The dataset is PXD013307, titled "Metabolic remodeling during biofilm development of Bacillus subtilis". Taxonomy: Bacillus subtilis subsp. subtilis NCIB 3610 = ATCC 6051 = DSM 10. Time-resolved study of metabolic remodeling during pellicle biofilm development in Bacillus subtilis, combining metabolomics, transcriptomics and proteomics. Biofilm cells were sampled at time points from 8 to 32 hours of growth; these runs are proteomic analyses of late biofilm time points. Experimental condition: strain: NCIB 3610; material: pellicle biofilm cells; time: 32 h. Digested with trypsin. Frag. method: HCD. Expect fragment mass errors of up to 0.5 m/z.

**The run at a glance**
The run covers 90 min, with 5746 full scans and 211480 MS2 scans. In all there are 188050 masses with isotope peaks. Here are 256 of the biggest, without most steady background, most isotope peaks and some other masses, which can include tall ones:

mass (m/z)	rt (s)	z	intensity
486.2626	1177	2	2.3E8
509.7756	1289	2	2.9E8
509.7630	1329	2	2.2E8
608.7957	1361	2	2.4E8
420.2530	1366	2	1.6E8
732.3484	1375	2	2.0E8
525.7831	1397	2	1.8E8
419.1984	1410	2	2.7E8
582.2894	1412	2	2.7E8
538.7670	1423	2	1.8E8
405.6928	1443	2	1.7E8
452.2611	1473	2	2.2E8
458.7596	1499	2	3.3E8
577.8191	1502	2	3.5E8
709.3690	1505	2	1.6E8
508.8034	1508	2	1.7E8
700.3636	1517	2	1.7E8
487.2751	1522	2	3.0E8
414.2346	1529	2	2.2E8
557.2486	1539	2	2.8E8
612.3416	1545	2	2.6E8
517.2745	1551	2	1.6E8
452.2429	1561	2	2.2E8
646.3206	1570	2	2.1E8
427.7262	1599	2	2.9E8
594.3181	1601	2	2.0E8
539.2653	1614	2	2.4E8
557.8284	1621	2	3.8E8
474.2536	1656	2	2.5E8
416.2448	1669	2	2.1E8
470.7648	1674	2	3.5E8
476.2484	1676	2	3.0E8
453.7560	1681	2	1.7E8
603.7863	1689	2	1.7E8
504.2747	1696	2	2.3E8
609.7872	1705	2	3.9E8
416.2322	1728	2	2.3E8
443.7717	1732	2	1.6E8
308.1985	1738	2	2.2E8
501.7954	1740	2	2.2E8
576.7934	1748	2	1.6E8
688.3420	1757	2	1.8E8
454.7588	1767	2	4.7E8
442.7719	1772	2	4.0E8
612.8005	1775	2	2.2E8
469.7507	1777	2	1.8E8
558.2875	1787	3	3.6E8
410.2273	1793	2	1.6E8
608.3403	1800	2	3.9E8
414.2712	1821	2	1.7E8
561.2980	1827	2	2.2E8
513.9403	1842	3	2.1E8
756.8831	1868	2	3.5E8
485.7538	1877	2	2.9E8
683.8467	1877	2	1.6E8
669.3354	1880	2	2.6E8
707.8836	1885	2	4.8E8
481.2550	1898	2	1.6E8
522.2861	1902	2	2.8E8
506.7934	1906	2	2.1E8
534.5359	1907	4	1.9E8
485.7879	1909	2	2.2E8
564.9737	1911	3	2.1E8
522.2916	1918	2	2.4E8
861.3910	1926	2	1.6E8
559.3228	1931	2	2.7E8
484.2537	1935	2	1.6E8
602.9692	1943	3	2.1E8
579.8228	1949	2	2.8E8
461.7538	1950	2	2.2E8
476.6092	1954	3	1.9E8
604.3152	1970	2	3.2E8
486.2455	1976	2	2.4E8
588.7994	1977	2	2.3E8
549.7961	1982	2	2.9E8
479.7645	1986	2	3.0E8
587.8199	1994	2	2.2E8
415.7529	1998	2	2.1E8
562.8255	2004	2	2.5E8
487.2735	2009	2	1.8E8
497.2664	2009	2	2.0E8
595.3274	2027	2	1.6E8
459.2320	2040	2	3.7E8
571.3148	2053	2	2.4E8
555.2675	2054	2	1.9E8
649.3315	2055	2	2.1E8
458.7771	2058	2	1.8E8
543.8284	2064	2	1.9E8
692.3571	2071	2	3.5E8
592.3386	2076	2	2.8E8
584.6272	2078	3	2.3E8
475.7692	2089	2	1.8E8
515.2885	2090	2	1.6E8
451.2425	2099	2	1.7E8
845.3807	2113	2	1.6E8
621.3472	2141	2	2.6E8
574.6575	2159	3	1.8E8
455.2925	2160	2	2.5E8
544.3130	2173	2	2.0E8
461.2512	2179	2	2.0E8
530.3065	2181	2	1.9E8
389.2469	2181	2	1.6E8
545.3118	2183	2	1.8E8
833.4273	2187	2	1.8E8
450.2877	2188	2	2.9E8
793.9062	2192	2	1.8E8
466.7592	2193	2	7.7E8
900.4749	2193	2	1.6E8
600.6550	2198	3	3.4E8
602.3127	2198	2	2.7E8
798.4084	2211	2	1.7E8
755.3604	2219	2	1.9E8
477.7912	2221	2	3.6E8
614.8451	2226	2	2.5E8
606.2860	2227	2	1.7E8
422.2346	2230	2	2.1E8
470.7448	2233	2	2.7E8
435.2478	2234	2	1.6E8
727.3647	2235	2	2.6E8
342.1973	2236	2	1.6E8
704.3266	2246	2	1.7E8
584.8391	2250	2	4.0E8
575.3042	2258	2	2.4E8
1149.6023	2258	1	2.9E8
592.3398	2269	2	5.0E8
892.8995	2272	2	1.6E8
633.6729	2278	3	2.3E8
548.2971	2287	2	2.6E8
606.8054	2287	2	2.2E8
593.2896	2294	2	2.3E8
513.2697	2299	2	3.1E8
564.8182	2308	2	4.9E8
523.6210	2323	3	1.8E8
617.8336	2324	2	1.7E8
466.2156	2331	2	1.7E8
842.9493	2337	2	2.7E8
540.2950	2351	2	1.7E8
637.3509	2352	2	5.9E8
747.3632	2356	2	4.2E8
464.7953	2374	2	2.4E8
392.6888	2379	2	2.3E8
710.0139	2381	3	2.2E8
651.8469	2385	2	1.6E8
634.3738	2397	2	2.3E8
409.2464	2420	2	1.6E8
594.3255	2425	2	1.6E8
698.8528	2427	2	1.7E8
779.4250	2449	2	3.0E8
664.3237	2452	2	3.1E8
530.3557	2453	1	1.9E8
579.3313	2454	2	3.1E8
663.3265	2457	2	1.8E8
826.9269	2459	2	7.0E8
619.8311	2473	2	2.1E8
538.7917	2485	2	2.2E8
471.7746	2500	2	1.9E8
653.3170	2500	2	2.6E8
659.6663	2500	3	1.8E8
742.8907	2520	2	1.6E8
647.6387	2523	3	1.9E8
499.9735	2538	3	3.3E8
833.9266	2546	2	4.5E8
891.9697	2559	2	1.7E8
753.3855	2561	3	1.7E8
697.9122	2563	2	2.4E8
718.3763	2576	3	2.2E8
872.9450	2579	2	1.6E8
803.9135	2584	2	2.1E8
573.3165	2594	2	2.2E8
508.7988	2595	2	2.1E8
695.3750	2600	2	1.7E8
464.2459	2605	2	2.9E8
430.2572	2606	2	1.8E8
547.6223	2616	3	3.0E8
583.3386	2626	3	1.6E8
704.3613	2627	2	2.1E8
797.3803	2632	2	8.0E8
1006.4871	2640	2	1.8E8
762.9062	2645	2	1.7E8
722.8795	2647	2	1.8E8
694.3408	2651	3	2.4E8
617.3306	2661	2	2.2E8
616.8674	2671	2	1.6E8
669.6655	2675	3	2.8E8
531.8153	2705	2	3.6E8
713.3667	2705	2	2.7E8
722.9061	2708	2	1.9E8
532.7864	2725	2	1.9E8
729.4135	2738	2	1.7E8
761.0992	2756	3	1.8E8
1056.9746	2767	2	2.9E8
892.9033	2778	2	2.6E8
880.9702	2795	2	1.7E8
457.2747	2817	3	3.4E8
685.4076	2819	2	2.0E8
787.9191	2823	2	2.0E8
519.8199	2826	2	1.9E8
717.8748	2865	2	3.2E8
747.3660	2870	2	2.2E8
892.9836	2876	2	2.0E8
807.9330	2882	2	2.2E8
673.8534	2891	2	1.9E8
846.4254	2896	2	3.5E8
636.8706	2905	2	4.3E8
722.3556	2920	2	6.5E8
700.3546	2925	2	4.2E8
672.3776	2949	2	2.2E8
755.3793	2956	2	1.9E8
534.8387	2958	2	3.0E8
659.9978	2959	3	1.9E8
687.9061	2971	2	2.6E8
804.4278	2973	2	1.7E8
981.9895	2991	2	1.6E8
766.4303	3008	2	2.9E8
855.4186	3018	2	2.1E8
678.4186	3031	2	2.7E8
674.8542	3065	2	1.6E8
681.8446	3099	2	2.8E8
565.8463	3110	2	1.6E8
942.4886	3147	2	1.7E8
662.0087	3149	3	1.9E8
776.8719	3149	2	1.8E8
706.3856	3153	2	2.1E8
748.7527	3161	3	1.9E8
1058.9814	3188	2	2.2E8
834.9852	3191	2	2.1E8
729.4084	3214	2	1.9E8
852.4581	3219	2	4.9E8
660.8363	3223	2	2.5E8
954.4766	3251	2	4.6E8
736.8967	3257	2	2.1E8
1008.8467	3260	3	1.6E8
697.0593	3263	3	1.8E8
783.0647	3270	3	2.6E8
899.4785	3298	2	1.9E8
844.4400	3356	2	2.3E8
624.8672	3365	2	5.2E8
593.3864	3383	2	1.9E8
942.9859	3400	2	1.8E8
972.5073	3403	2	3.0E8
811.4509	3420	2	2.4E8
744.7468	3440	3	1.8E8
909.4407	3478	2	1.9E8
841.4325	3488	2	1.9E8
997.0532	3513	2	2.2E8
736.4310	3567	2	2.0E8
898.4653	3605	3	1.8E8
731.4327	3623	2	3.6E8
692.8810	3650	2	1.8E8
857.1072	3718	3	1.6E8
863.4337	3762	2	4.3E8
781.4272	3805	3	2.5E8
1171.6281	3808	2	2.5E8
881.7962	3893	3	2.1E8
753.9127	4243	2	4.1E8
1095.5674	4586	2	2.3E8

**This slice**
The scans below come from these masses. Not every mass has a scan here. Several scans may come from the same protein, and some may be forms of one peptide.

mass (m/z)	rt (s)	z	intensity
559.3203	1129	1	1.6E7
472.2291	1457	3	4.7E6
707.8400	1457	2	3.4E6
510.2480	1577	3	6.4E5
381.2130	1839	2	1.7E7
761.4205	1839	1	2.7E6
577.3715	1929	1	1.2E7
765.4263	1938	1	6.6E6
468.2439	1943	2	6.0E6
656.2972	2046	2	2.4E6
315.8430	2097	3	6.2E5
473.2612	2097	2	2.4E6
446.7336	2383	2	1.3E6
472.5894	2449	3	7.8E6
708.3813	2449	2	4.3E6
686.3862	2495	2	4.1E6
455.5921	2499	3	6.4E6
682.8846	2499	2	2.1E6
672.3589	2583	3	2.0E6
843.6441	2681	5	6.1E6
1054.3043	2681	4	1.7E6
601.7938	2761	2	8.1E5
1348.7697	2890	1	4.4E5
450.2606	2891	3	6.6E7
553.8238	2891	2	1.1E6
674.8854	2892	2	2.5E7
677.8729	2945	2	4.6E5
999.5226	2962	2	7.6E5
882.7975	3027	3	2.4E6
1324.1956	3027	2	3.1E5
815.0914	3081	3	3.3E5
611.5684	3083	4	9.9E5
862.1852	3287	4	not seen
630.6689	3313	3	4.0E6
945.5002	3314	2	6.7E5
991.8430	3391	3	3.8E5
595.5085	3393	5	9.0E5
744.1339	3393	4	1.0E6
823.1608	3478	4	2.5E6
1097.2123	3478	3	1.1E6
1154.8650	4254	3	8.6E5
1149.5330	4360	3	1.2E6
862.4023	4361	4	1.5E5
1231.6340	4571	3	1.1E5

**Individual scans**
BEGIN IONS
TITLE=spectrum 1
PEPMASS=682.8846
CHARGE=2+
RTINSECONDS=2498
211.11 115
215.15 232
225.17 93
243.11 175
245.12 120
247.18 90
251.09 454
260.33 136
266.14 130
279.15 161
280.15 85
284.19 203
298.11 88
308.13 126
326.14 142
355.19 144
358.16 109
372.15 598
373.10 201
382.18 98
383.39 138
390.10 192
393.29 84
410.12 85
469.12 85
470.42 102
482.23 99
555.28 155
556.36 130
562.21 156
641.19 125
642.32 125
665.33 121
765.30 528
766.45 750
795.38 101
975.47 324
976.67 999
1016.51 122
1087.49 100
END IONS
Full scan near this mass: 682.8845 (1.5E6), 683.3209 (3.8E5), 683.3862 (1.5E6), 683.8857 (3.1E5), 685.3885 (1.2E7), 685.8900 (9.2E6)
Annotation:
y2 +HK	284.19
y3 +A	355.19
y5 +SL	555.28
y7 +PI	765.30
y7^2+	383.39
y9 +PL	975.47
b2 +EL	243.11
b3 +M(ox)	390.10
y2-H2O	266.14
b2-H2O	225.17
b3-H2O	372.15
b4-H2O	469.12
a2	215.15
b3-H2O M+1	373.10
Potential peptides: {"ELM(ox)PLPISLAHK": "confident, 99%"}
Protein: S-adenosylmethionine synthase (metK, P54419)

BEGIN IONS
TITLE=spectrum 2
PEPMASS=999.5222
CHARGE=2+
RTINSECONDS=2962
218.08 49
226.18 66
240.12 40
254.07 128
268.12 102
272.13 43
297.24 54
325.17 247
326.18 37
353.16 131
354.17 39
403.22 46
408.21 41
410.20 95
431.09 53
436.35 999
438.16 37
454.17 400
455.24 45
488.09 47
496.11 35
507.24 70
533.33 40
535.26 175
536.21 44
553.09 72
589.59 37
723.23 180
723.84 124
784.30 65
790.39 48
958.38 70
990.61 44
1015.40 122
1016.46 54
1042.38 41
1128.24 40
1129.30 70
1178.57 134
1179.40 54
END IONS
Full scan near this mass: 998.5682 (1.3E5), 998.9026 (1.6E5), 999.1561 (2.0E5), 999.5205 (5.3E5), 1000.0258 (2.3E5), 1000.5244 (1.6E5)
Annotation:
y2 +AK	218.08
y4 +EW	533.33
y6 +KE	790.39
y8 +PA	958.38
y9 +G	1015.40
y10 +Y	1178.57
y13^2+ +PGI	723.23
b3 +(pyro)-QAG	240.12
b4 +L	353.16
b5 +T	454.17
b6 +V	553.09
b5-H2O	436.35
b6-H2O	535.26
a4	325.17
precursor-H2O^2+	990.61
b4 M+1	354.17
b5 M+1	455.24
y9 M+1	1016.46
y10 M+1	1179.40
Potential peptides: {"(pyro)-QAGLTVPGIYGPAKEEWAK": "confident, 99%"}
Protein: Uncharacterized protein YrdA (yrdA, O07079)

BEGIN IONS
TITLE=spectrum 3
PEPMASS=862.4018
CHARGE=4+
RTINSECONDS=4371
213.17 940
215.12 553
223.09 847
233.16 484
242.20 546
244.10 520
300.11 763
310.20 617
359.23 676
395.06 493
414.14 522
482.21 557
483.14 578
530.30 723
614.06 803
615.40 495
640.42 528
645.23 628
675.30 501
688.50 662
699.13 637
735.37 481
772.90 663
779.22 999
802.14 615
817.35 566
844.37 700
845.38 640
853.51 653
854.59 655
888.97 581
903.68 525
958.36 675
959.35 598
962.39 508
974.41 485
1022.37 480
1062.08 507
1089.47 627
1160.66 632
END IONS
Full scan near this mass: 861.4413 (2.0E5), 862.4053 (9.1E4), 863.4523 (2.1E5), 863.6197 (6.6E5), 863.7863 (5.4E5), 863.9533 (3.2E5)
Annotation:
y7	802.14
y9 +GV	958.36
y10 +M	1089.47
y11 +A	1160.66
b4	483.14
Potential peptides: {"YGFDAETC(cam)AVLTSIDEQSADIAMGVDQALEAR": "possible, 60%"}
Protein: S-adenosylmethionine synthase (metK, P54419), if the peptide is right

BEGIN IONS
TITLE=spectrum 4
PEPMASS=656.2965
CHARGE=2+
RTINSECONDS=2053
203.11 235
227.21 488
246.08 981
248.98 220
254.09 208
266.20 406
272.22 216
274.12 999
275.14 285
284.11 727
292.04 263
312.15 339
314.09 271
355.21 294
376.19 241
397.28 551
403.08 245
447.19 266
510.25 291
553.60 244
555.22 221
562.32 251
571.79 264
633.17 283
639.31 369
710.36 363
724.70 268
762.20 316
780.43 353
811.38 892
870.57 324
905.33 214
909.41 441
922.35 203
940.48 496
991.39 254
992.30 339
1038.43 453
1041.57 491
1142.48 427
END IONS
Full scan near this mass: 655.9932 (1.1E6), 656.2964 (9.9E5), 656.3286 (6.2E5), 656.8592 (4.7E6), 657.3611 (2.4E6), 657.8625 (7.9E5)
Annotation:
y2 +QK	275.14
y3 +T	376.19
y4 +A	447.19
y5 +D	562.32
y6 +A	633.17
y7 +E	762.20
y8 +F	909.41
y9 +E	1038.43
b2 +SW	274.12
b3 +E	403.08
a2	246.08
Potential peptides: {"SWEFEADATQK": "confident, 99%"}
Protein: Uncharacterized protein YrdA (yrdA, O07079)

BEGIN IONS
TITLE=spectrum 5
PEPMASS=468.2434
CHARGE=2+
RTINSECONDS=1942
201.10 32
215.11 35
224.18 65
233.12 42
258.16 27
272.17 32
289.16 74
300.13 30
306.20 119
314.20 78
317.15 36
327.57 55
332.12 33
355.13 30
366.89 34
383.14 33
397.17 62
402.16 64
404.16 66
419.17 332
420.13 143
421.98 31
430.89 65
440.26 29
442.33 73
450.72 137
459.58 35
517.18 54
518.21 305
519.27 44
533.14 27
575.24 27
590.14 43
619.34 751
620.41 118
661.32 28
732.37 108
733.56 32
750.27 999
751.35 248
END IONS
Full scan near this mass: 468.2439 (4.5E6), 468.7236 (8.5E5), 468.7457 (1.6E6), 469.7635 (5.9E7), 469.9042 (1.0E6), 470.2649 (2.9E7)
Annotation:
y2 +MR	306.20
y3 +L	419.17
y4 +V	518.21
y5 +T	619.34
y6 +M	750.27
b3 +GQM	317.15
b5 +TV	517.18
y3-NH3	402.16
y6-H2O	732.37
b3-NH3	300.13
y4 M+1	519.27
y5 M+1	620.41
y6-H2O M+1	733.56
y6 M+1	751.35
Potential peptides: {"GQMTVLMR": "confident, 99%"}
Protein: Uncharacterized protein YrdA (yrdA, O07079)

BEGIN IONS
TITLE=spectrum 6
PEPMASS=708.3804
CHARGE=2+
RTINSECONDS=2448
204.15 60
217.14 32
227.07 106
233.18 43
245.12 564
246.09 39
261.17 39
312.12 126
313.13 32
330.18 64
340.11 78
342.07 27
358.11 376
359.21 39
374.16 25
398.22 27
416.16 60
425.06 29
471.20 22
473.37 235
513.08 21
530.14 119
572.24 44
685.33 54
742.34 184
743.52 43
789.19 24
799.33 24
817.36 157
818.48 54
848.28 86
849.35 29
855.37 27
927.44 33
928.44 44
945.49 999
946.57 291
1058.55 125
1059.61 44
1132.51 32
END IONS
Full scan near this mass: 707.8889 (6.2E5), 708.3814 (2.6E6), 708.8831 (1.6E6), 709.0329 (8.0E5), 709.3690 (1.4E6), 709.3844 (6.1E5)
Annotation:
y2 +GK	204.15
y4 +PD	416.16
y5 +R	572.24
y6 +L	685.33
y7 +Y	848.28
y8 +P	945.49
y8^2+	473.37
y9 +L	1058.55
y9^2+	530.14
b2 +ED	245.12
b3 +I	358.11
b4 +L	471.20
y4-H2O	398.22
y8-H2O	927.44
y8-NH3	928.44
b2-H2O	227.07
b3-H2O	340.11
a2	217.14
a3	330.18
b3 M+1	359.21
y7 M+1	849.35
y8 M+1	946.57
y9 M+1	1059.61
Potential peptides: {"EDILPYLRPDGK": "confident, 99%"}
Protein: S-adenosylmethionine synthase (metK, P54419)

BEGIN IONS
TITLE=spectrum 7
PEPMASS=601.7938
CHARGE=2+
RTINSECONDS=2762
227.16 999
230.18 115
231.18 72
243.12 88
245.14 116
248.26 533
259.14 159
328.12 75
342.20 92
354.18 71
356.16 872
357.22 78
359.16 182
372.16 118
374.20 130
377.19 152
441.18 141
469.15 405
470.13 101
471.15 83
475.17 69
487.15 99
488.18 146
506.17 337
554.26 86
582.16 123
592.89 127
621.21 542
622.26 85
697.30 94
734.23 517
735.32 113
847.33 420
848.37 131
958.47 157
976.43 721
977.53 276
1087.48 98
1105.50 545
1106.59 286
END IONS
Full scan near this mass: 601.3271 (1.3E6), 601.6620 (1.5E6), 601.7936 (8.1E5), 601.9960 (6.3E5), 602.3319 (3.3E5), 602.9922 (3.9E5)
Annotation:
y2 +TK	248.26
y3 +E	377.19
y4 +E	506.17
y5 +D	621.21
y6 +I	734.23
y7 +L	847.33
y8 +E	976.43
y9 +E	1105.50
b2 +PE	227.16
b3 +E	356.16
b4 +L	469.15
b5 +I	582.16
b6 +D	697.30
y2-H2O	230.18
y4-H2O	488.18
y8-H2O	958.47
y9-H2O	1087.48
a3	328.12
a4	441.18
a5	554.26
precursor-H2O^2+	592.89
b3 M+1	357.22
b4 M+1	470.13
y5 M+1	622.26
y6 M+1	735.32
y7 M+1	848.37
y8 M+1	977.53
y9 M+1	1106.59
Potential peptides: {"PEELIDEETK": "confident, 99%"}
Protein: S-adenosylmethionine synthase (metK, P54419)

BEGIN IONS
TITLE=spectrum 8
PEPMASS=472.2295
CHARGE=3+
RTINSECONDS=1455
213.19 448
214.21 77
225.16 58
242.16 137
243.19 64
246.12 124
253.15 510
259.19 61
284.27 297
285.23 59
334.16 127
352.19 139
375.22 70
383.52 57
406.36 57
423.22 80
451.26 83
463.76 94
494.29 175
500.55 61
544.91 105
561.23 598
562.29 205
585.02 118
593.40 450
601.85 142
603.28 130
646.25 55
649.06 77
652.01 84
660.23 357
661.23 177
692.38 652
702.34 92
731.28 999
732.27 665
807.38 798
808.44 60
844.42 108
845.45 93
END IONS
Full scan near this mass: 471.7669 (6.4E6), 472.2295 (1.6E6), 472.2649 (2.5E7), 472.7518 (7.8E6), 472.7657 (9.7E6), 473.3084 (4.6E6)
Annotation:
y5	646.25
y8^2+ +TDH	500.55
y8^3+	334.16
y9^2+ +W	593.40
b4^2+	259.19
Potential peptides: {"TQWTDHTLQER": "probable, 90%"}
Protein: Uncharacterized protein YrdA (yrdA, O07079)

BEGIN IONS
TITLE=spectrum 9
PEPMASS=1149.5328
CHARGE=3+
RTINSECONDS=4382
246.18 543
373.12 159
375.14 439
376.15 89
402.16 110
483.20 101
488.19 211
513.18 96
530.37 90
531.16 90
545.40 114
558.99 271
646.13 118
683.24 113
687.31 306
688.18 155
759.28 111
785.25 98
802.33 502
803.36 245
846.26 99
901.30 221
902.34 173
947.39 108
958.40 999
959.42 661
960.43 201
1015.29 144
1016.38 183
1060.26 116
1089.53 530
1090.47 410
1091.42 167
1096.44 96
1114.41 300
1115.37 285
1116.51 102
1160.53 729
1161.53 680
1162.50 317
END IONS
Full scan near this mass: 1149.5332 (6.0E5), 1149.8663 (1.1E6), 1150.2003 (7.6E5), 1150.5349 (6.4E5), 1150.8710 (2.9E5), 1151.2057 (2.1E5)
Annotation:
y2 +AR	246.18
y3 +E	375.14
y4 +L	488.19
y6 +QA	687.31
y7 +D	802.33
y8 +V	901.30
y9 +G	958.40
y10 +M	1089.53
y10^2+	545.40
y11 +A	1160.53
y19^2+	1016.38
y20^2+ +S	1060.26
b4	483.20
b6 +AE	683.24
b9 +TC(cam)A	1015.29
b10 +V	1114.41
y7-NH3	785.25
b10-H2O	1096.44
y3 M+1	376.15
y6 M+1	688.18
y7 M+1	803.36
y9 M+1	959.42
y10 M+1	1090.47
Potential peptides: {"YGFDAETC(cam)AVLTSIDEQSADIAMGVDQALEAR": "confident, 99%"}
Protein: S-adenosylmethionine synthase (metK, P54419)

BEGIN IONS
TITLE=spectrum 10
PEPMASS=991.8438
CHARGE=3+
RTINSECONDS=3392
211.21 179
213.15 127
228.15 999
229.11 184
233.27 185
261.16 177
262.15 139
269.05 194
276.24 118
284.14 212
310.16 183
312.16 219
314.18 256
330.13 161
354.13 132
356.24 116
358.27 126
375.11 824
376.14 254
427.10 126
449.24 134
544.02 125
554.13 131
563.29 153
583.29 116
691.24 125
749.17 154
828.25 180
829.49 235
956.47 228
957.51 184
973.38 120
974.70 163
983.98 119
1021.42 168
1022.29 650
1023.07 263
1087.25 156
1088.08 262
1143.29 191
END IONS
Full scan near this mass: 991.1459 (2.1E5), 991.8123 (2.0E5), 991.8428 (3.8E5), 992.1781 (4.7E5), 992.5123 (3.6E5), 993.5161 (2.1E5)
Annotation:
y2 +HR	312.16
y3 +H	449.24
y4 +N	563.29
y5 +Q	691.24
y6 +H	828.25
y7 +Q	956.47
y16^2+	973.38
y17^2+ +P	1021.42
y18^2+ +M	1087.25
y21^3+ +GQQ	829.49
b2 +IN	228.15
b3 +F	375.11
b3 M+1	376.14
Potential peptides: {"INFIGQQMPNGSLLMFLIQHQNHHR": "confident, 99%"}
Protein: Uncharacterized protein YrdA (yrdA, O07079)

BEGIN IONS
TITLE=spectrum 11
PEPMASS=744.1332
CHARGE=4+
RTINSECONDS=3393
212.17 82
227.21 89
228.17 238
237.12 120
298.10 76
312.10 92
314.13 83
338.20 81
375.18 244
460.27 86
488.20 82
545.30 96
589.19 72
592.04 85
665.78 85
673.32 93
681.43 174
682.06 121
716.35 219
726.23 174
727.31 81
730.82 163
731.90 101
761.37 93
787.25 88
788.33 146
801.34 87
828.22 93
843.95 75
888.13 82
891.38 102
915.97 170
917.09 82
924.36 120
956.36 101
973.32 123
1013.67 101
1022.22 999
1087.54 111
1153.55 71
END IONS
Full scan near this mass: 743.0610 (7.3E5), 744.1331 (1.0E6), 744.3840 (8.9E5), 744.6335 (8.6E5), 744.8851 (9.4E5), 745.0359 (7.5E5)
The same neutral mass as scan 10, in a different charge state and at about the same time. The peaks in common include that scan's b2, b3, y2, y6, y7, y16^2+ and y18^2+.
Annotation:
y2 +HR	312.10
y6	828.22
y7 +Q	956.36
y11^2+	730.82
y12^2+ +L	787.25
y13^2+ +L	843.95
y15^2+ +GS	915.97
y16^2+ +N	973.32
y17^3+ +P	681.43
y18^2+ +M	1087.54
b2 +IN	228.17
b3 +F	375.18
b4 +I	488.20
b5 +G	545.30
b6 +Q	673.32
b7 +Q	801.34
a4	460.27
y14^3+ or y9^2+	592.04
Potential peptides: {"INFIGQQMPNGSLLMFLIQHQNHHR": "confident, 99%"}
Protein: Uncharacterized protein YrdA (yrdA, O07079)

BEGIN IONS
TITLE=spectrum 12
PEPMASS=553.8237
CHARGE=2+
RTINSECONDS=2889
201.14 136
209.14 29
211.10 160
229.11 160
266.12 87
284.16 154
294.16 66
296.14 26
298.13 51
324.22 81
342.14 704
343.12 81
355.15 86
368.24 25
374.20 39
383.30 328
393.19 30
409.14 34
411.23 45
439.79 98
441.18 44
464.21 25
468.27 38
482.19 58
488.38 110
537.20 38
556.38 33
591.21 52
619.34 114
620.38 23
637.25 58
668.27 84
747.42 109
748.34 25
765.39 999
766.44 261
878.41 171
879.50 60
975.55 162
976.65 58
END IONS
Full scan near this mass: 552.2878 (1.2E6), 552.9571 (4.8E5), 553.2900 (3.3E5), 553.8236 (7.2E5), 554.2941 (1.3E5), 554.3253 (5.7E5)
Compared with scan 1, the neutral mass is about 258.12 Da lighter. Recurring here: that scan's y2, y3, y7, y7^2+ and y9.
Annotation:
y2 +HK	284.16
y3 +A	355.15
y4 +L	468.27
y6 +IS	668.27
y7 +P	765.39
y7^2+	383.30
y8 +L	878.41
y8^2+	439.79
y9 +P	975.55
y9^2+	488.38
b2 +MP	229.11
b3 +L	342.14
y2-H2O	266.12
y5-H2O	537.20
y7-H2O	747.42
y7-H2O^2+	374.20
b2-H2O	211.10
b3-H2O	324.22
a2	201.14
a4	411.23
y7 M+1	766.44
y8 M+1	879.50
y9 M+1	976.65
Potential peptides: {"MPLPISLAHK": "confident, 99%"}
Protein: S-adenosylmethionine synthase (metK, P54419)

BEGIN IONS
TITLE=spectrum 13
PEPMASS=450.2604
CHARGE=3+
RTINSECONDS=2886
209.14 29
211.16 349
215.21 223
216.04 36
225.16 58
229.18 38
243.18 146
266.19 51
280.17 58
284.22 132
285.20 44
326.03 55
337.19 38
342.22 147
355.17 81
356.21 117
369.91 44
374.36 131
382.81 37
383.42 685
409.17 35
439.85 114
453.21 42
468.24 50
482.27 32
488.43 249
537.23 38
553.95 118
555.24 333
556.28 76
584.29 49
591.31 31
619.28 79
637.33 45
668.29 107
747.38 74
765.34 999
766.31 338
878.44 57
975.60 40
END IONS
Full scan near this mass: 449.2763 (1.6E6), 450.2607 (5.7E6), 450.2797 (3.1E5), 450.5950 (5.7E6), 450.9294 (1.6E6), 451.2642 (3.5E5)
Compared with scan 1, this peptide measures about 16.00 Da lighter. Recurring here: that scan's b2, y2, y3, y5, y7, y7^2+ and y9.
Annotation:
y2 +HK	284.22
y3 +A	355.17
y4 +L	468.24
y5 +S	555.24
y6 +I	668.29
y7 +P	765.34
y7^2+	383.42
y8 +L	878.44
y8^2+	439.85
y9 +P	975.60
y9^2+	488.43
y10^2+ +M	553.95
b2 +EL	243.18
b5 +MPL	584.29
y2-H2O	266.19
y3-H2O	337.19
y5-H2O	537.23
y7-H2O	747.38
b2-H2O	225.16
b3-H2O	356.21
b4-H2O	453.21
a2	215.21
y7-H2O^2+ or b3	374.36
y7 M+1	766.31
Potential peptides: {"ELMPLPISLAHK": "confident, 99%"}
Protein: S-adenosylmethionine synthase (metK, P54419)

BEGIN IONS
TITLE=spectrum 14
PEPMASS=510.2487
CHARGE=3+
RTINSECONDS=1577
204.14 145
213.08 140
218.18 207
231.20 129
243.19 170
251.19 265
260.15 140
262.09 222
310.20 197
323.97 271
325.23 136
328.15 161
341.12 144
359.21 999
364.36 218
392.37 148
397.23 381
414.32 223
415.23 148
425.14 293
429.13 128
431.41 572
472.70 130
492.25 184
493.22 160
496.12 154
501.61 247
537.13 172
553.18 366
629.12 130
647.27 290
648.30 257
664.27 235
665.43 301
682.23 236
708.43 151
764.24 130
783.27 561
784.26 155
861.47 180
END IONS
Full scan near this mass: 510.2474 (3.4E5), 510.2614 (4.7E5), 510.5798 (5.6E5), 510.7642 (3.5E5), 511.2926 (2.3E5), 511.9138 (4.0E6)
Annotation:
y2 +DK	262.09
y3 +P	359.21
y4 +H	496.12
y5 +G	553.18
y6 +E	682.23
y7 +T	783.27
y7^2+	392.37
y13^2+	708.43
b6	647.27
y3-H2O	341.12
y6-H2O	664.27
y7 M+1	784.26
Potential peptides: {"LFTSES(-h2o)VTEGHPDK": "unlikely, 25%", "LFT(-h2o)SESVTEGHPDK": "unlikely, 20%", "LFTSE(-h2o)SVTEGHPDK": "unlikely, 20%", "LFTS(-h2o)ESVTEGHPDK": "unlikely, 15%"}
The fragments leave the site open.
Protein: S-adenosylmethionine synthase (metK, P54419), if the peptide is right

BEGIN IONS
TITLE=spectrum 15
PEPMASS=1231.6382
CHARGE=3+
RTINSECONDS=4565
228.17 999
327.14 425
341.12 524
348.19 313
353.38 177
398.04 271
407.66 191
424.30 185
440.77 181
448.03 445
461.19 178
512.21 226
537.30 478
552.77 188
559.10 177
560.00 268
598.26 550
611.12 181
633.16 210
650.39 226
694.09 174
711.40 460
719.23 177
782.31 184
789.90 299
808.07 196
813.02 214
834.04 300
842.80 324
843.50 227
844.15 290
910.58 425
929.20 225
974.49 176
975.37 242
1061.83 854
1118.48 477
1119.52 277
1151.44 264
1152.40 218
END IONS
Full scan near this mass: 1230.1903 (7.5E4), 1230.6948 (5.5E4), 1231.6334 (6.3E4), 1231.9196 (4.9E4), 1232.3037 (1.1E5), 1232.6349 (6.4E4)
Annotation:
y4	348.19
y9	910.58
y10^2+ +I	512.21
b2 +NI	228.17
b3 +V	327.14
b4 +A	398.04
b6 +AE	598.26
b7 +L	711.40
b8 +A	782.31
Potential peptides: {"NIVAAELADSC(cam)EVQLAYAIGVAQPVSISINTFGSGK": "probable, 90%"}
Protein: S-adenosylmethionine synthase (metK, P54419)

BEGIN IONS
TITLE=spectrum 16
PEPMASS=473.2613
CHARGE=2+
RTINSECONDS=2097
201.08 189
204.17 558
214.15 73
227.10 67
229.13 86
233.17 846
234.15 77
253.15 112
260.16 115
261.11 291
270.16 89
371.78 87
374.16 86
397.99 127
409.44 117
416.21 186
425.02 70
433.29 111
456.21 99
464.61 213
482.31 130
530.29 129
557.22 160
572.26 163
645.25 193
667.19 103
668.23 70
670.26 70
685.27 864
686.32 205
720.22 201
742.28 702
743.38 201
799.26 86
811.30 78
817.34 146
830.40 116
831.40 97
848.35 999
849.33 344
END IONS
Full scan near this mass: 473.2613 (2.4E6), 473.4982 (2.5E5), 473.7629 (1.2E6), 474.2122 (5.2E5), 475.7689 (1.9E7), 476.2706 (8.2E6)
Against scan 6, this peptide measures about 470.24 Da lighter. Recurring here: that scan's y2, y4, y5, y6 and y7.
Annotation:
y2 +GK	204.17
y4 +PD	416.21
y5 +R	572.26
y6 +L	685.27
y7 +Y	848.35
y7^2+	425.02
b2 +PY	261.11
b3 +L	374.16
b4 +R	530.29
b6 +PD	742.28
b6^2+	371.78
b7 +G	799.26
y7-H2O	830.40
a2	233.17
y6 M+1	686.32
b6 M+1	743.38
y7 M+1	849.33
Potential peptides: {"PYLRPDGK": "confident, 99%"}
Protein: S-adenosylmethionine synthase (metK, P54419)

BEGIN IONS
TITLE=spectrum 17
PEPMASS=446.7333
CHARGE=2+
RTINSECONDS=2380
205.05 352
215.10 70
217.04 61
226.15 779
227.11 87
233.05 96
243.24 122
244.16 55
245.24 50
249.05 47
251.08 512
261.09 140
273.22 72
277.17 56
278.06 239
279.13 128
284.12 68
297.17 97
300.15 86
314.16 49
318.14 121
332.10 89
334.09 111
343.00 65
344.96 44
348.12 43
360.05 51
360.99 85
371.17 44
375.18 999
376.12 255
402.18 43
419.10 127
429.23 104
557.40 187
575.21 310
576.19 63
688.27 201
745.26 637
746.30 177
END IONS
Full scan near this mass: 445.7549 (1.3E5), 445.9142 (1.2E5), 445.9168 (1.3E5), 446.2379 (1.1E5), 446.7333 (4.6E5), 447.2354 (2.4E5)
Annotation:
y2 +KM	278.06
y3 +P	375.18
y5 +EA	575.21
y6 +L	688.27
y7 +G	745.26
b2 +FG	205.05
b3 +L	318.14
y2-NH3	261.09
b3-H2O	300.15
b4-H2O or y4-NH3	429.23
y3 M+1	376.12
y5 M+1	576.19
y7 M+1	746.30
Potential peptides: {"FGLEAPKM": "confident, 99%"}
Protein: Uncharacterized protein YrdA (yrdA, O07079)

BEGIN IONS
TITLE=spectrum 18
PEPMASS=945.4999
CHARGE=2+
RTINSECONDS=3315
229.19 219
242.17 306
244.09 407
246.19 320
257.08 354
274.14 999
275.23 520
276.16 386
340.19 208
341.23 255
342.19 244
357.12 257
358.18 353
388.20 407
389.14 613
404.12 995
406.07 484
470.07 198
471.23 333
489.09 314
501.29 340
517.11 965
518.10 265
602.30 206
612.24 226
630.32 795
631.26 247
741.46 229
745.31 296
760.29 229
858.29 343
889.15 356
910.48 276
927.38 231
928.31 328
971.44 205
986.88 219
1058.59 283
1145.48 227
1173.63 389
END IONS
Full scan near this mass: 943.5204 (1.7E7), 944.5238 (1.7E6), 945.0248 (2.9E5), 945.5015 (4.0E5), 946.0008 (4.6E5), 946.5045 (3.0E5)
Annotation:
y3 +LKK	388.20
y4 +I	501.29
y5 +E	630.32
y6 +D	745.31
y8 +IL	971.44
y9 +S	1058.59
y10 +D	1173.63
y15^2+	889.15
b2 +IC(cam)	274.14
b3 +D	389.14
b4 +Q	517.11
b10	1145.48
b5-H2O	612.24
a2	246.19
a5	602.30
b4 M+1	518.10
y5 M+1	631.26
Potential peptides: {"IC(cam)DQISDSILDEILKK": "confident, 99%"}
Protein: S-adenosylmethionine synthase (metK, P54419)

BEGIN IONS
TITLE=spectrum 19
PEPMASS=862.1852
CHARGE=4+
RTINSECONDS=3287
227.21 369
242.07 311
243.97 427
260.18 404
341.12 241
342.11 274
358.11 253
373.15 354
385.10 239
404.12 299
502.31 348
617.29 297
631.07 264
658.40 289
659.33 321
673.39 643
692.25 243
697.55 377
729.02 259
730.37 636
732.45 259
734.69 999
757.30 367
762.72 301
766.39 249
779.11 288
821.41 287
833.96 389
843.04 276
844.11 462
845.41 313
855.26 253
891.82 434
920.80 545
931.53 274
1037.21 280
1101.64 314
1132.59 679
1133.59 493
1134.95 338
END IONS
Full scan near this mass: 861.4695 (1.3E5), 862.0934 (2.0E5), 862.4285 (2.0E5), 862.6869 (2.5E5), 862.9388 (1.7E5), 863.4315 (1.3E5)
Annotation:
y2 +LK	260.18
y3 +I	373.15
y4 +E	502.31
y5 +D	617.29
y6 +L	730.37
y10	1132.59
y16^3+	631.07
b7	821.41
b14^2+	779.11
b18^2+	1037.21
a2 or y2-H2O	242.07
b15^2+ or y22^3+	843.04
y10 M+1	1133.59
Potential peptides: {"RLFTSESVTEGHPDKIC(cam)DQISDSILDEILK": "probable, 90%"}
Protein: S-adenosylmethionine synthase (metK, P54419)

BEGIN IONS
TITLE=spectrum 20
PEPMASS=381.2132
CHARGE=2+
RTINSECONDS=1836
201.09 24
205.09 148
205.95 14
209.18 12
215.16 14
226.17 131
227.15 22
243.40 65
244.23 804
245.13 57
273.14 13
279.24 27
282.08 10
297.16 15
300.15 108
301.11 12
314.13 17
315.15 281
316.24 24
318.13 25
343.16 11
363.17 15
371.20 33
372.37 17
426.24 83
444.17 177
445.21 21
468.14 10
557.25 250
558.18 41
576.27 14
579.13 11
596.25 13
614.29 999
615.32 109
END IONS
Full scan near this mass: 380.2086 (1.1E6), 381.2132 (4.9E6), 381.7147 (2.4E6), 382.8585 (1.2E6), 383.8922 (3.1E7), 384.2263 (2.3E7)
Compared with scan 17, this peptide measures about 131.04 Da lighter. The peaks in common include scan 17's b2 and b3. Shifted by that mass: scan 17's y3 to 244.23 (y2 here), y5 to 444.17 (y4 here), y6 to 557.25 (y5 here), y7 to 614.29 (y6 here).
Annotation:
y2 +PK	244.23
y3 +A	315.15
y4 +E	444.17
y5 +L	557.25
y5^2+	279.24
y6 +G	614.29
b2 +FG	205.09
b3 +L	318.13
y2-H2O	226.17
y4-H2O	426.24
b3-H2O	300.15
y4 M+1	445.21
y5 M+1	558.18
Potential peptides: {"FGLEAPK": "confident, 99%"}
Protein: Uncharacterized protein YrdA (yrdA, O07079)

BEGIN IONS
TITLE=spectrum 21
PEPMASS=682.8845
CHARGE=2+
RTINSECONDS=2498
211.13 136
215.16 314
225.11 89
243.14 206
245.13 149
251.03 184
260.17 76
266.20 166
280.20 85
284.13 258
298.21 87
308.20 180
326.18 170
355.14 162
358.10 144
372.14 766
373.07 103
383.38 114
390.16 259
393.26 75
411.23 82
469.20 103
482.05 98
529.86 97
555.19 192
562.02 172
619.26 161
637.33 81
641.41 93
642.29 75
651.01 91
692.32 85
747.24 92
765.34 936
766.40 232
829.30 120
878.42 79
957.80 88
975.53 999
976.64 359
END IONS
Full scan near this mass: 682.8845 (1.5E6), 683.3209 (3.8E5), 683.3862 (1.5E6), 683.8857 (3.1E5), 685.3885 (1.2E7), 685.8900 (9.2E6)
The same precursor as scan 1 and at about the same time. Recurring here: scan 1's b2, b3, y2, y3, y5, y7, y7^2+ and y9.
Annotation:
y2 +HK	284.13
y3 +A	355.14
y5 +SL	555.19
y7 +PI	765.34
y7^2+	383.38
y8 +L	878.42
y9 +P	975.53
y10^2+ +M(ox)	562.02
b2 +EL	243.14
b3 +M(ox)	390.16
y2-H2O	266.20
b2-H2O	225.11
b3-H2O	372.14
b4-H2O	469.20
a2	215.16
b3-H2O M+1	373.07
y7 M+1	766.40
y9 M+1	976.64
Potential peptides: {"ELM(ox)PLPISLAHK": "confident, 99%"}
Protein: S-adenosylmethionine synthase (metK, P54419)

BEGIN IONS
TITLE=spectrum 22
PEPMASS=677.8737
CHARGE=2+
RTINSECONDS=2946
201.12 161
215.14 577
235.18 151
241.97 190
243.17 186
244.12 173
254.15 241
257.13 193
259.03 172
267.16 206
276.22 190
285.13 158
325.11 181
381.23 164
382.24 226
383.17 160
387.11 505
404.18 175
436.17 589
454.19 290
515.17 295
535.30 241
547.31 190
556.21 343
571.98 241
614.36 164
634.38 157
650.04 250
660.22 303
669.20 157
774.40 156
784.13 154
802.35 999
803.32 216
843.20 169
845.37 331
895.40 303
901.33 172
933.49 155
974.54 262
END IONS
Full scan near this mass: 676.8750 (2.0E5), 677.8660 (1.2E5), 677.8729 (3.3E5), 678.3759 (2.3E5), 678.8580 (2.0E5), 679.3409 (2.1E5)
Annotation:
y8	802.35
y9 +V	901.33
b5	454.19
y2-NH3	201.12
b5-H2O	436.17
a4	325.11
y5 or b6-H2O	535.30
y8 M+1	803.32
Potential peptides: {"(pyro)-QAGLTVPGIYGPAK": "probable, 90%"}
Protein: Uncharacterized protein YrdA (yrdA, O07079)

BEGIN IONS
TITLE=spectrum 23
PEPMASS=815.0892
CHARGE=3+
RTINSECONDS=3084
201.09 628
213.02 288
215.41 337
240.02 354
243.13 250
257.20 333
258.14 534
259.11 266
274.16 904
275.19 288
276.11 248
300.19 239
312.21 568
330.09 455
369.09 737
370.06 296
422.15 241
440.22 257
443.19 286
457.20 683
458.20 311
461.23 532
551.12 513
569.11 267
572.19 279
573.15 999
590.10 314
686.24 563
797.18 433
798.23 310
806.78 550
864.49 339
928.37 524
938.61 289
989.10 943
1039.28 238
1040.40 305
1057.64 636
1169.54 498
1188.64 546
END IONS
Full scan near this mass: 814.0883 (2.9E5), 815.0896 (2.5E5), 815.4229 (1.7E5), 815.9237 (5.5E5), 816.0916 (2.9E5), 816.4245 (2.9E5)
Annotation:
y4	457.20
y5 +D	572.19
y14^2+	806.78
b2 +IC(cam)	274.16
b10^2+	573.15
y4-NH3	440.22
Potential peptides: {"IC(cam)DQISDSILDEILKKDPNAR": "possible, 60%"}
Protein: S-adenosylmethionine synthase (metK, P54419), if the peptide is right

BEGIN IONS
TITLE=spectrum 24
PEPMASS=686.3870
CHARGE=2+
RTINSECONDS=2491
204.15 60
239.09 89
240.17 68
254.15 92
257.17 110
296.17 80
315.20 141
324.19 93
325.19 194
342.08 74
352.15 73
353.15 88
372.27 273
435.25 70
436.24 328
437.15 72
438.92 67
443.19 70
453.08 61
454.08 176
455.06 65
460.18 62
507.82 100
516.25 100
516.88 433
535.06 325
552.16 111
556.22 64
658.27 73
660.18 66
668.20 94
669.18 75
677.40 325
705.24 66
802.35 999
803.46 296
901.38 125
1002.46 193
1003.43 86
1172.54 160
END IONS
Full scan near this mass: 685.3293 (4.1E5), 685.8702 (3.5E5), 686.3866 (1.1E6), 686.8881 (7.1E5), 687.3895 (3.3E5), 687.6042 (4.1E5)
Annotation:
y3 +PAK	315.20
y4 +G	372.27
y5 +Y	535.06
y7 +GI	705.24
y8 +P	802.35
y9 +V	901.38
y10 +T	1002.46
y12 +GL	1172.54
b3 +QAG	257.17
b3-H2O	239.09
b4-H2O	352.15
b5-H2O	453.08
b5-NH3	454.08
b6-H2O	552.16
a4	342.08
a5	443.19
b4-NH3 or y7^2+	353.15
precursor-H2O^2+	677.40
b5-NH3 M+1	455.06
y8 M+1	803.46
y10 M+1	1003.43
Potential peptides: {"QAGLTVPGIYGPAK": "confident, 99%"}
Protein: Uncharacterized protein YrdA (yrdA, O07079)

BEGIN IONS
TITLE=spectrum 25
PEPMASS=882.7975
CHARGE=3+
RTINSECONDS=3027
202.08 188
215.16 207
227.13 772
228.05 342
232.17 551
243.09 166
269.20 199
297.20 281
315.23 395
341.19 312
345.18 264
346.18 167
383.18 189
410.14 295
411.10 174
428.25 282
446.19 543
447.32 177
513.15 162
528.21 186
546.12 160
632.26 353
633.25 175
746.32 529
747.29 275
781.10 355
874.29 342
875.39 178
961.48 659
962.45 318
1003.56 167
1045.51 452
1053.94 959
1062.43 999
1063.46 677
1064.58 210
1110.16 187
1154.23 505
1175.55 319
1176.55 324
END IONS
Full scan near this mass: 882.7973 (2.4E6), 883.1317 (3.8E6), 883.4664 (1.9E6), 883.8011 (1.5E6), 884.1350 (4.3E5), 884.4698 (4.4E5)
Annotation:
y2 +GR	232.17
y3 +L	345.18
y4 +T	446.19
y5 +W	632.26
y6 +N	746.32
y7 +Q	874.29
y8 +S	961.48
y9 +T	1062.43
y10 +I	1175.55
y13^2+ +KQE	781.10
y18^2+	1053.94
y19^2+ +L	1110.16
b2 +LL	227.13
b3 +N	341.19
b4-H2O	410.14
b4 or y4-H2O	428.25
y4 M+1	447.32
y5 M+1	633.25
y6 M+1	747.29
y7 M+1	875.39
y8 M+1	962.45
y9 M+1	1063.46
Potential peptides: {"LLNSLTDESLKQEITSQNWTLGR": "confident, 99%"}
Protein: Uncharacterized protein YrdA (yrdA, O07079)

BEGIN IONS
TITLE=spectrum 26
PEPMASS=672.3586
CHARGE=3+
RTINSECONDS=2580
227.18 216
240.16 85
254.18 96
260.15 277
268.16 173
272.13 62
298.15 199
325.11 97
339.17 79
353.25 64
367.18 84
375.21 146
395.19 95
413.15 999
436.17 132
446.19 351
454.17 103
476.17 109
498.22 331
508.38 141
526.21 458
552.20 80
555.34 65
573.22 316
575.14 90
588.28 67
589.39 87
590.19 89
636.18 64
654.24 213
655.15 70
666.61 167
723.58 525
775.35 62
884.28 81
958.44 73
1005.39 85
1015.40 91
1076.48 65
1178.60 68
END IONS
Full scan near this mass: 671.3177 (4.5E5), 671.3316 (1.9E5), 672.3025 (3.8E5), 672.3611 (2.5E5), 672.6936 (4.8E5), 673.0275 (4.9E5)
Compared with scan 2, the neutral mass is about 17.02 Da heavier. Recurring here: scan 2's y8, y9, y10 and y13^2+.
Annotation:
y8	958.44
y9 +G	1015.40
y9^2+	508.38
y9^3+	339.17
y10 +Y	1178.60
y10^2+	590.19
y13^2+ +PGI	723.58
b3-NH3	240.16
b4-NH3	353.25
b5-NH3	454.17
b6-H2O	552.20
Potential peptides: {"QAGLTVPGIYGPAKEEWAK": "possible, 60%"}
Protein: Uncharacterized protein YrdA (yrdA, O07079), if the peptide is right

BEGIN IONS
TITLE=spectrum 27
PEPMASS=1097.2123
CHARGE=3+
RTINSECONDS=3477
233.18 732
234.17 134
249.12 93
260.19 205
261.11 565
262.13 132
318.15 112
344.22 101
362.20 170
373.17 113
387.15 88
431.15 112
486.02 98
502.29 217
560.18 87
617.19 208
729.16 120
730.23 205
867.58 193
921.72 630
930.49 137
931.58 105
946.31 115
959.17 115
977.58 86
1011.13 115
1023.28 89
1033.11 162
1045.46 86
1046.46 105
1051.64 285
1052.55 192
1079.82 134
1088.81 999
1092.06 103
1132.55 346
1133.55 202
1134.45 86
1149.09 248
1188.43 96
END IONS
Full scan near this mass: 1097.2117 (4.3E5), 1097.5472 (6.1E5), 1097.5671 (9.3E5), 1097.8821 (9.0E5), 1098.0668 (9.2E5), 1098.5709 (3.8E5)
Against scan 19, the neutral mass is about 156.10 Da lighter. The peaks in common include scan 19's y2, y3, y4, y5 and y10. Shifted by that mass, divided by the ion's charge: scan 19's b18^2+ to 959.17 (b17^2+ here).
Annotation:
y2 +LK	260.19
y3 +I	373.17
y4 +E	502.29
y5 +D	617.19
y8 +SIL	930.49
y9 +D	1045.46
y10 +S	1132.55
y18^2+	1051.64
b2 +LF	261.11
b3 +T	362.20
b11	1188.43
b17^2+	959.17
b19^2+ +QI	1079.82
b3-H2O	344.22
b4-H2O	431.15
b5-H2O	560.18
a2	233.18
y8 M+1	931.58
y10 M+1	1133.55
Potential peptides: {"LFTSESVTEGHPDKIC(cam)DQISDSILDEILK": "confident, 99%"}
Protein: S-adenosylmethionine synthase (metK, P54419)

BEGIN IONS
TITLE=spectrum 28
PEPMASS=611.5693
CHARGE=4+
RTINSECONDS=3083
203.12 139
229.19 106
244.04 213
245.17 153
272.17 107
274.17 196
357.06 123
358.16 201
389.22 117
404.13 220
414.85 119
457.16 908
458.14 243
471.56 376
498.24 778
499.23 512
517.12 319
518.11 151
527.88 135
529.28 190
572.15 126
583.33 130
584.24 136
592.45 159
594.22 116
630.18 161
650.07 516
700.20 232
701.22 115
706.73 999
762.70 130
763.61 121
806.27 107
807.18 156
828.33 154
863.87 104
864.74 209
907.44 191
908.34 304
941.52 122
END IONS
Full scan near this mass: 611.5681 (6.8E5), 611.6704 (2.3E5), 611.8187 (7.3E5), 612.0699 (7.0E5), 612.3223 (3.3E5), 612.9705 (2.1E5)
Relative to scan 18, this peptide measures about 553.26 Da heavier. The peaks in common include scan 18's b2 and b4. Shifted by that mass: scan 18's y3 to 941.52 (y8 here).
Annotation:
y4	457.16
y4^2+	229.19
y5 +D	572.15
y7 +KK	828.33
y7^2+	414.85
y8 +L	941.52
y9^2+ +I	527.88
y10^2+ +E	592.45
y11^2+ +D	650.07
y12^2+ +L	706.73
y14^2+ +SI	806.27
y16^2+ +SD	907.44
b2 +IC(cam)	274.17
b4 +DQ	517.12
b5 +I	630.18
y10-H2O^2+	583.33
y12^3+ or y8^2+	471.56
y6 or b6-NH3	700.20
y4 M+1	458.14
Potential peptides: {"IC(cam)DQISDSILDEILKKDPNAR": "confident, 99%"}
Protein: S-adenosylmethionine synthase (metK, P54419)

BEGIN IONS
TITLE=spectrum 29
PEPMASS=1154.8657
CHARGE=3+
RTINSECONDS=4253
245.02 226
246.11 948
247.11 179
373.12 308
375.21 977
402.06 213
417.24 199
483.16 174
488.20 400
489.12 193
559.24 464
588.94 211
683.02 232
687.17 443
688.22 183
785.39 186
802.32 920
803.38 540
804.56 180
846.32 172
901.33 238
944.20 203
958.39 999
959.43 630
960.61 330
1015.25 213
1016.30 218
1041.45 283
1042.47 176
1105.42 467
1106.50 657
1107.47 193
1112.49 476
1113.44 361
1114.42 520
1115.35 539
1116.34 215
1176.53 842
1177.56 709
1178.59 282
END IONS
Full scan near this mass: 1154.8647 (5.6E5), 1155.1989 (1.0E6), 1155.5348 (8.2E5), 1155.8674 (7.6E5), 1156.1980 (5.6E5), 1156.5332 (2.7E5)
Compared with scan 9, the neutral mass is about 16.00 Da heavier. Shared peaks include scan 9's b10, y2, y3, y4, y6, y7, y8 and y9. Moved by the same mass: scan 9's y10 to 1105.42, y11 to 1176.53.
Annotation:
y2 +AR	246.11
y3 +E	375.21
y4 +L	488.20
y4^2+	245.02
y5 +A	559.24
y6 +Q	687.17
y7 +D	802.32
y8 +V	901.33
y9 +G	958.39
y10 +M(ox)	1105.42
y11 +A	1176.53
y11^2+	588.94
y16^2+	846.32
b4	483.16
b8	944.20
b9 +A	1015.25
b10 +V	1114.42
y7-NH3	785.39
y6 M+1	688.22
y7 M+1	803.38
y9 M+1	959.43
y11 M+1	1177.56
Potential peptides: {"YGFDAETC(cam)AVLTSIDEQSADIAM(ox)GVDQALEAR": "confident, 99%"}
Protein: S-adenosylmethionine synthase (metK, P54419)

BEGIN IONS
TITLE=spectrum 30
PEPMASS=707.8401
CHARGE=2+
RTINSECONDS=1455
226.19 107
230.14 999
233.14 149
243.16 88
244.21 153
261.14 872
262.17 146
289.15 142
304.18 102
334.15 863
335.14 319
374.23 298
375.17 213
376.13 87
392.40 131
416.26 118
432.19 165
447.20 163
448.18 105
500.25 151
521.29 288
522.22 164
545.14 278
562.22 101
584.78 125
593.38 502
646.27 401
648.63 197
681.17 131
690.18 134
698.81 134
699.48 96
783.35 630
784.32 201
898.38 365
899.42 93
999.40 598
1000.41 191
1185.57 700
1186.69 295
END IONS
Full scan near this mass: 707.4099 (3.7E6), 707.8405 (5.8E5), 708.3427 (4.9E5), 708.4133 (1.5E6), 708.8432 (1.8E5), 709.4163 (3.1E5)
Annotation:
y2 +ER	304.18
y3 +Q	432.19
y4 +L	545.14
y5 +T	646.27
y6 +H	783.35
y6^2+	392.40
y7 +D	898.38
y8 +T	999.40
y9 +W	1185.57
y9^2+	593.38
b2 +TQ	230.14
b3 +W	416.26
b4-NH3 or y8^2+	500.25
precursor-H2O^2+	698.81
y6 M+1	784.32
y7 M+1	899.42
y8 M+1	1000.41
y9 M+1	1186.69
Potential peptides: {"TQWTDHTLQER": "confident, 99%"}
Protein: Uncharacterized protein YrdA (yrdA, O07079)

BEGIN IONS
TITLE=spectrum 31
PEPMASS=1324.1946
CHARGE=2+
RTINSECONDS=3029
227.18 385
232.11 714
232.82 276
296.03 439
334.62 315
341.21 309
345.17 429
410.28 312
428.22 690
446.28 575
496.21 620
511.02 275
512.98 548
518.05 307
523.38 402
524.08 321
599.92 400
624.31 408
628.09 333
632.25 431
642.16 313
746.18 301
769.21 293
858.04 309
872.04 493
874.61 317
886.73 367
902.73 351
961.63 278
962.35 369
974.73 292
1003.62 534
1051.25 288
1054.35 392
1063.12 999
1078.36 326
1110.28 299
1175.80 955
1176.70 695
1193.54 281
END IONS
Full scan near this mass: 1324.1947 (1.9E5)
Annotation:
y2 +GR	232.11
y3 +L	345.17
y4 +T	446.28
y5 +W	632.25
y6 +N	746.18
y7 +Q	874.61
y8 +S	961.63
y10 +IT	1175.80
y19^2+	1110.28
b2 +LL	227.18
b3 +N	341.21
b4 +S	428.22
b6 +LT	642.16
b4-H2O	410.28
b5-H2O	523.38
b6-H2O	624.31
y10 M+1	1176.70
Potential peptides: {"LLNSLTDESLKQEITSQNWTLGR selected as M+1": "probable, 90%"}
Protein: Uncharacterized protein YrdA (yrdA, O07079)

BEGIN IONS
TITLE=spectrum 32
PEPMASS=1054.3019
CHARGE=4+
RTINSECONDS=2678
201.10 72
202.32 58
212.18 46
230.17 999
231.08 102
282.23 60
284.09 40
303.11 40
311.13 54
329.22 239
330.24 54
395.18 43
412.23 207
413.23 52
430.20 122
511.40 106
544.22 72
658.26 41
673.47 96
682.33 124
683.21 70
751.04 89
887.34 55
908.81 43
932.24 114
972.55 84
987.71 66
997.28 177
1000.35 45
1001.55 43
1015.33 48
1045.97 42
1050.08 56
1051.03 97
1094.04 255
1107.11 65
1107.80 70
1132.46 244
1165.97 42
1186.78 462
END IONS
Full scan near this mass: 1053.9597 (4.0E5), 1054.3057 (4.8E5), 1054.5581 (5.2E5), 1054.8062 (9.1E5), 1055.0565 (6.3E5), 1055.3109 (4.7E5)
Annotation:
y2 +QR	303.11
y4 +QI	544.22
y5 +E	673.47
y11^2+	682.33
y17^2+	1015.33
y19^2+ +AI	1107.11
y24^3+	932.24
y27^3+ +NNK	1051.03
y30^3+ +YDE	1186.78
b2 +TQ	230.17
b3 +V	329.22
b4 +T	430.20
b6 +VE	658.26
b26^3+	997.28
b2-H2O	212.18
b3-H2O	311.13
b4-H2O	412.23
b5-H2O	511.40
y12^2+ or b13-H2O^2+	751.04
b19^2+ or y28^3+	1094.04
precursor-H2O^4+	1050.08
Potential peptides: {"TQVTVEYDENNKPVRIDAIVISTQHHPEITLEQIQR": "probable, 90%"}
Protein: S-adenosylmethionine synthase (metK, P54419)

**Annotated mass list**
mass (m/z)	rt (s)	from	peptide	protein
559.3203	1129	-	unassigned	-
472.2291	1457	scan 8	TQWTDHTLQER	yrdA
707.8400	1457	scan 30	TQWTDHTLQER	yrdA
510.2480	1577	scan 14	LFTSES(-h2o)VTEGHPDK (only a guess)	metK, if the peptide is right
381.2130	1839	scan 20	FGLEAPK	yrdA
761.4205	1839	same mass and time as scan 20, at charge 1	FGLEAPK	yrdA
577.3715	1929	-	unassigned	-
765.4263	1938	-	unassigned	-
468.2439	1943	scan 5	GQMTVLMR	yrdA
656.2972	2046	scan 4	SWEFEADATQK	yrdA
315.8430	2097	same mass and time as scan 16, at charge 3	PYLRPDGK	metK
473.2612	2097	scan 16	PYLRPDGK	metK
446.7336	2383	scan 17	FGLEAPKM	yrdA
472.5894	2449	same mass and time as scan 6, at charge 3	EDILPYLRPDGK	metK
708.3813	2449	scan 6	EDILPYLRPDGK	metK
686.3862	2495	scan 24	QAGLTVPGIYGPAK	yrdA
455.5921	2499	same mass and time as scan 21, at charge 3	ELM(ox)PLPISLAHK	metK
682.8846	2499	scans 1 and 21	ELM(ox)PLPISLAHK	metK
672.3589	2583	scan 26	QAGLTVPGIYGPAKEEWAK (uncertain)	yrdA, if the peptide is right
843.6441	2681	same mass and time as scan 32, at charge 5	TQVTVEYDENNKPVRIDAIVISTQHHPEITLEQIQR	metK
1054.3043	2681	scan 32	TQVTVEYDENNKPVRIDAIVISTQHHPEITLEQIQR	metK
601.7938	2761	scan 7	PEELIDEETK	metK
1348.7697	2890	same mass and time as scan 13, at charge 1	ELMPLPISLAHK	metK
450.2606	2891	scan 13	ELMPLPISLAHK	metK
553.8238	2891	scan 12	MPLPISLAHK	metK
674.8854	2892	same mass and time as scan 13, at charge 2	ELMPLPISLAHK	metK
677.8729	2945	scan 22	(pyro)-QAGLTVPGIYGPAK	yrdA
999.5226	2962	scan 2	(pyro)-QAGLTVPGIYGPAKEEWAK	yrdA
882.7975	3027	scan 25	LLNSLTDESLKQEITSQNWTLGR	yrdA
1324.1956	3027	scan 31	LLNSLTDESLKQEITSQNWTLGR selected as M+1	yrdA
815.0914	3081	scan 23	IC(cam)DQISDSILDEILKKDPNAR (uncertain)	metK, if the peptide is right
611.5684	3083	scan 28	IC(cam)DQISDSILDEILKKDPNAR	metK
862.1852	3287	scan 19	RLFTSESVTEGHPDKIC(cam)DQISDSILDEILK	metK
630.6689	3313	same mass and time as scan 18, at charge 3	IC(cam)DQISDSILDEILKK	metK
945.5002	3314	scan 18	IC(cam)DQISDSILDEILKK	metK
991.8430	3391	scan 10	INFIGQQMPNGSLLMFLIQHQNHHR	yrdA
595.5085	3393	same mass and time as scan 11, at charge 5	INFIGQQMPNGSLLMFLIQHQNHHR	yrdA
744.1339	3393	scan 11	INFIGQQMPNGSLLMFLIQHQNHHR	yrdA
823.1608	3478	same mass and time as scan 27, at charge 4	LFTSESVTEGHPDKIC(cam)DQISDSILDEILK	metK
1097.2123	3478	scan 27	LFTSESVTEGHPDKIC(cam)DQISDSILDEILK	metK
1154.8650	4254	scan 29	YGFDAETC(cam)AVLTSIDEQSADIAM(ox)GVDQALEAR	metK
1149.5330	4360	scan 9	YGFDAETC(cam)AVLTSIDEQSADIAMGVDQALEAR	metK
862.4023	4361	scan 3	YGFDAETC(cam)AVLTSIDEQSADIAMGVDQALEAR (uncertain)	metK, if the peptide is right
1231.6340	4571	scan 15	NIVAAELADSC(cam)EVQLAYAIGVAQPVSISINTFGSGK	metK

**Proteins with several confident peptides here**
- Scans 1, 6, 7, 9, 12, 13, 15, 16, 18, 19, 21, 27, 28, 29 and 32: 12 peptides of S-adenosylmethionine synthase (metK, P54419). These scans cover residues 6-41, 85-116, 146-157, 168-215, 227-236 and 299-334 of its 400 residues. Scans 3, 14 and 23 may belong here too.
- Scans 2, 4, 5, 8, 10, 11, 17, 20, 22, 24, 25, 30 and 31: 9 peptides of Uncharacterized protein YrdA (yrdA, O07079). These scans cover residues 11-44 and 97-167 of its 167 residues. Scan 26 may belong here too.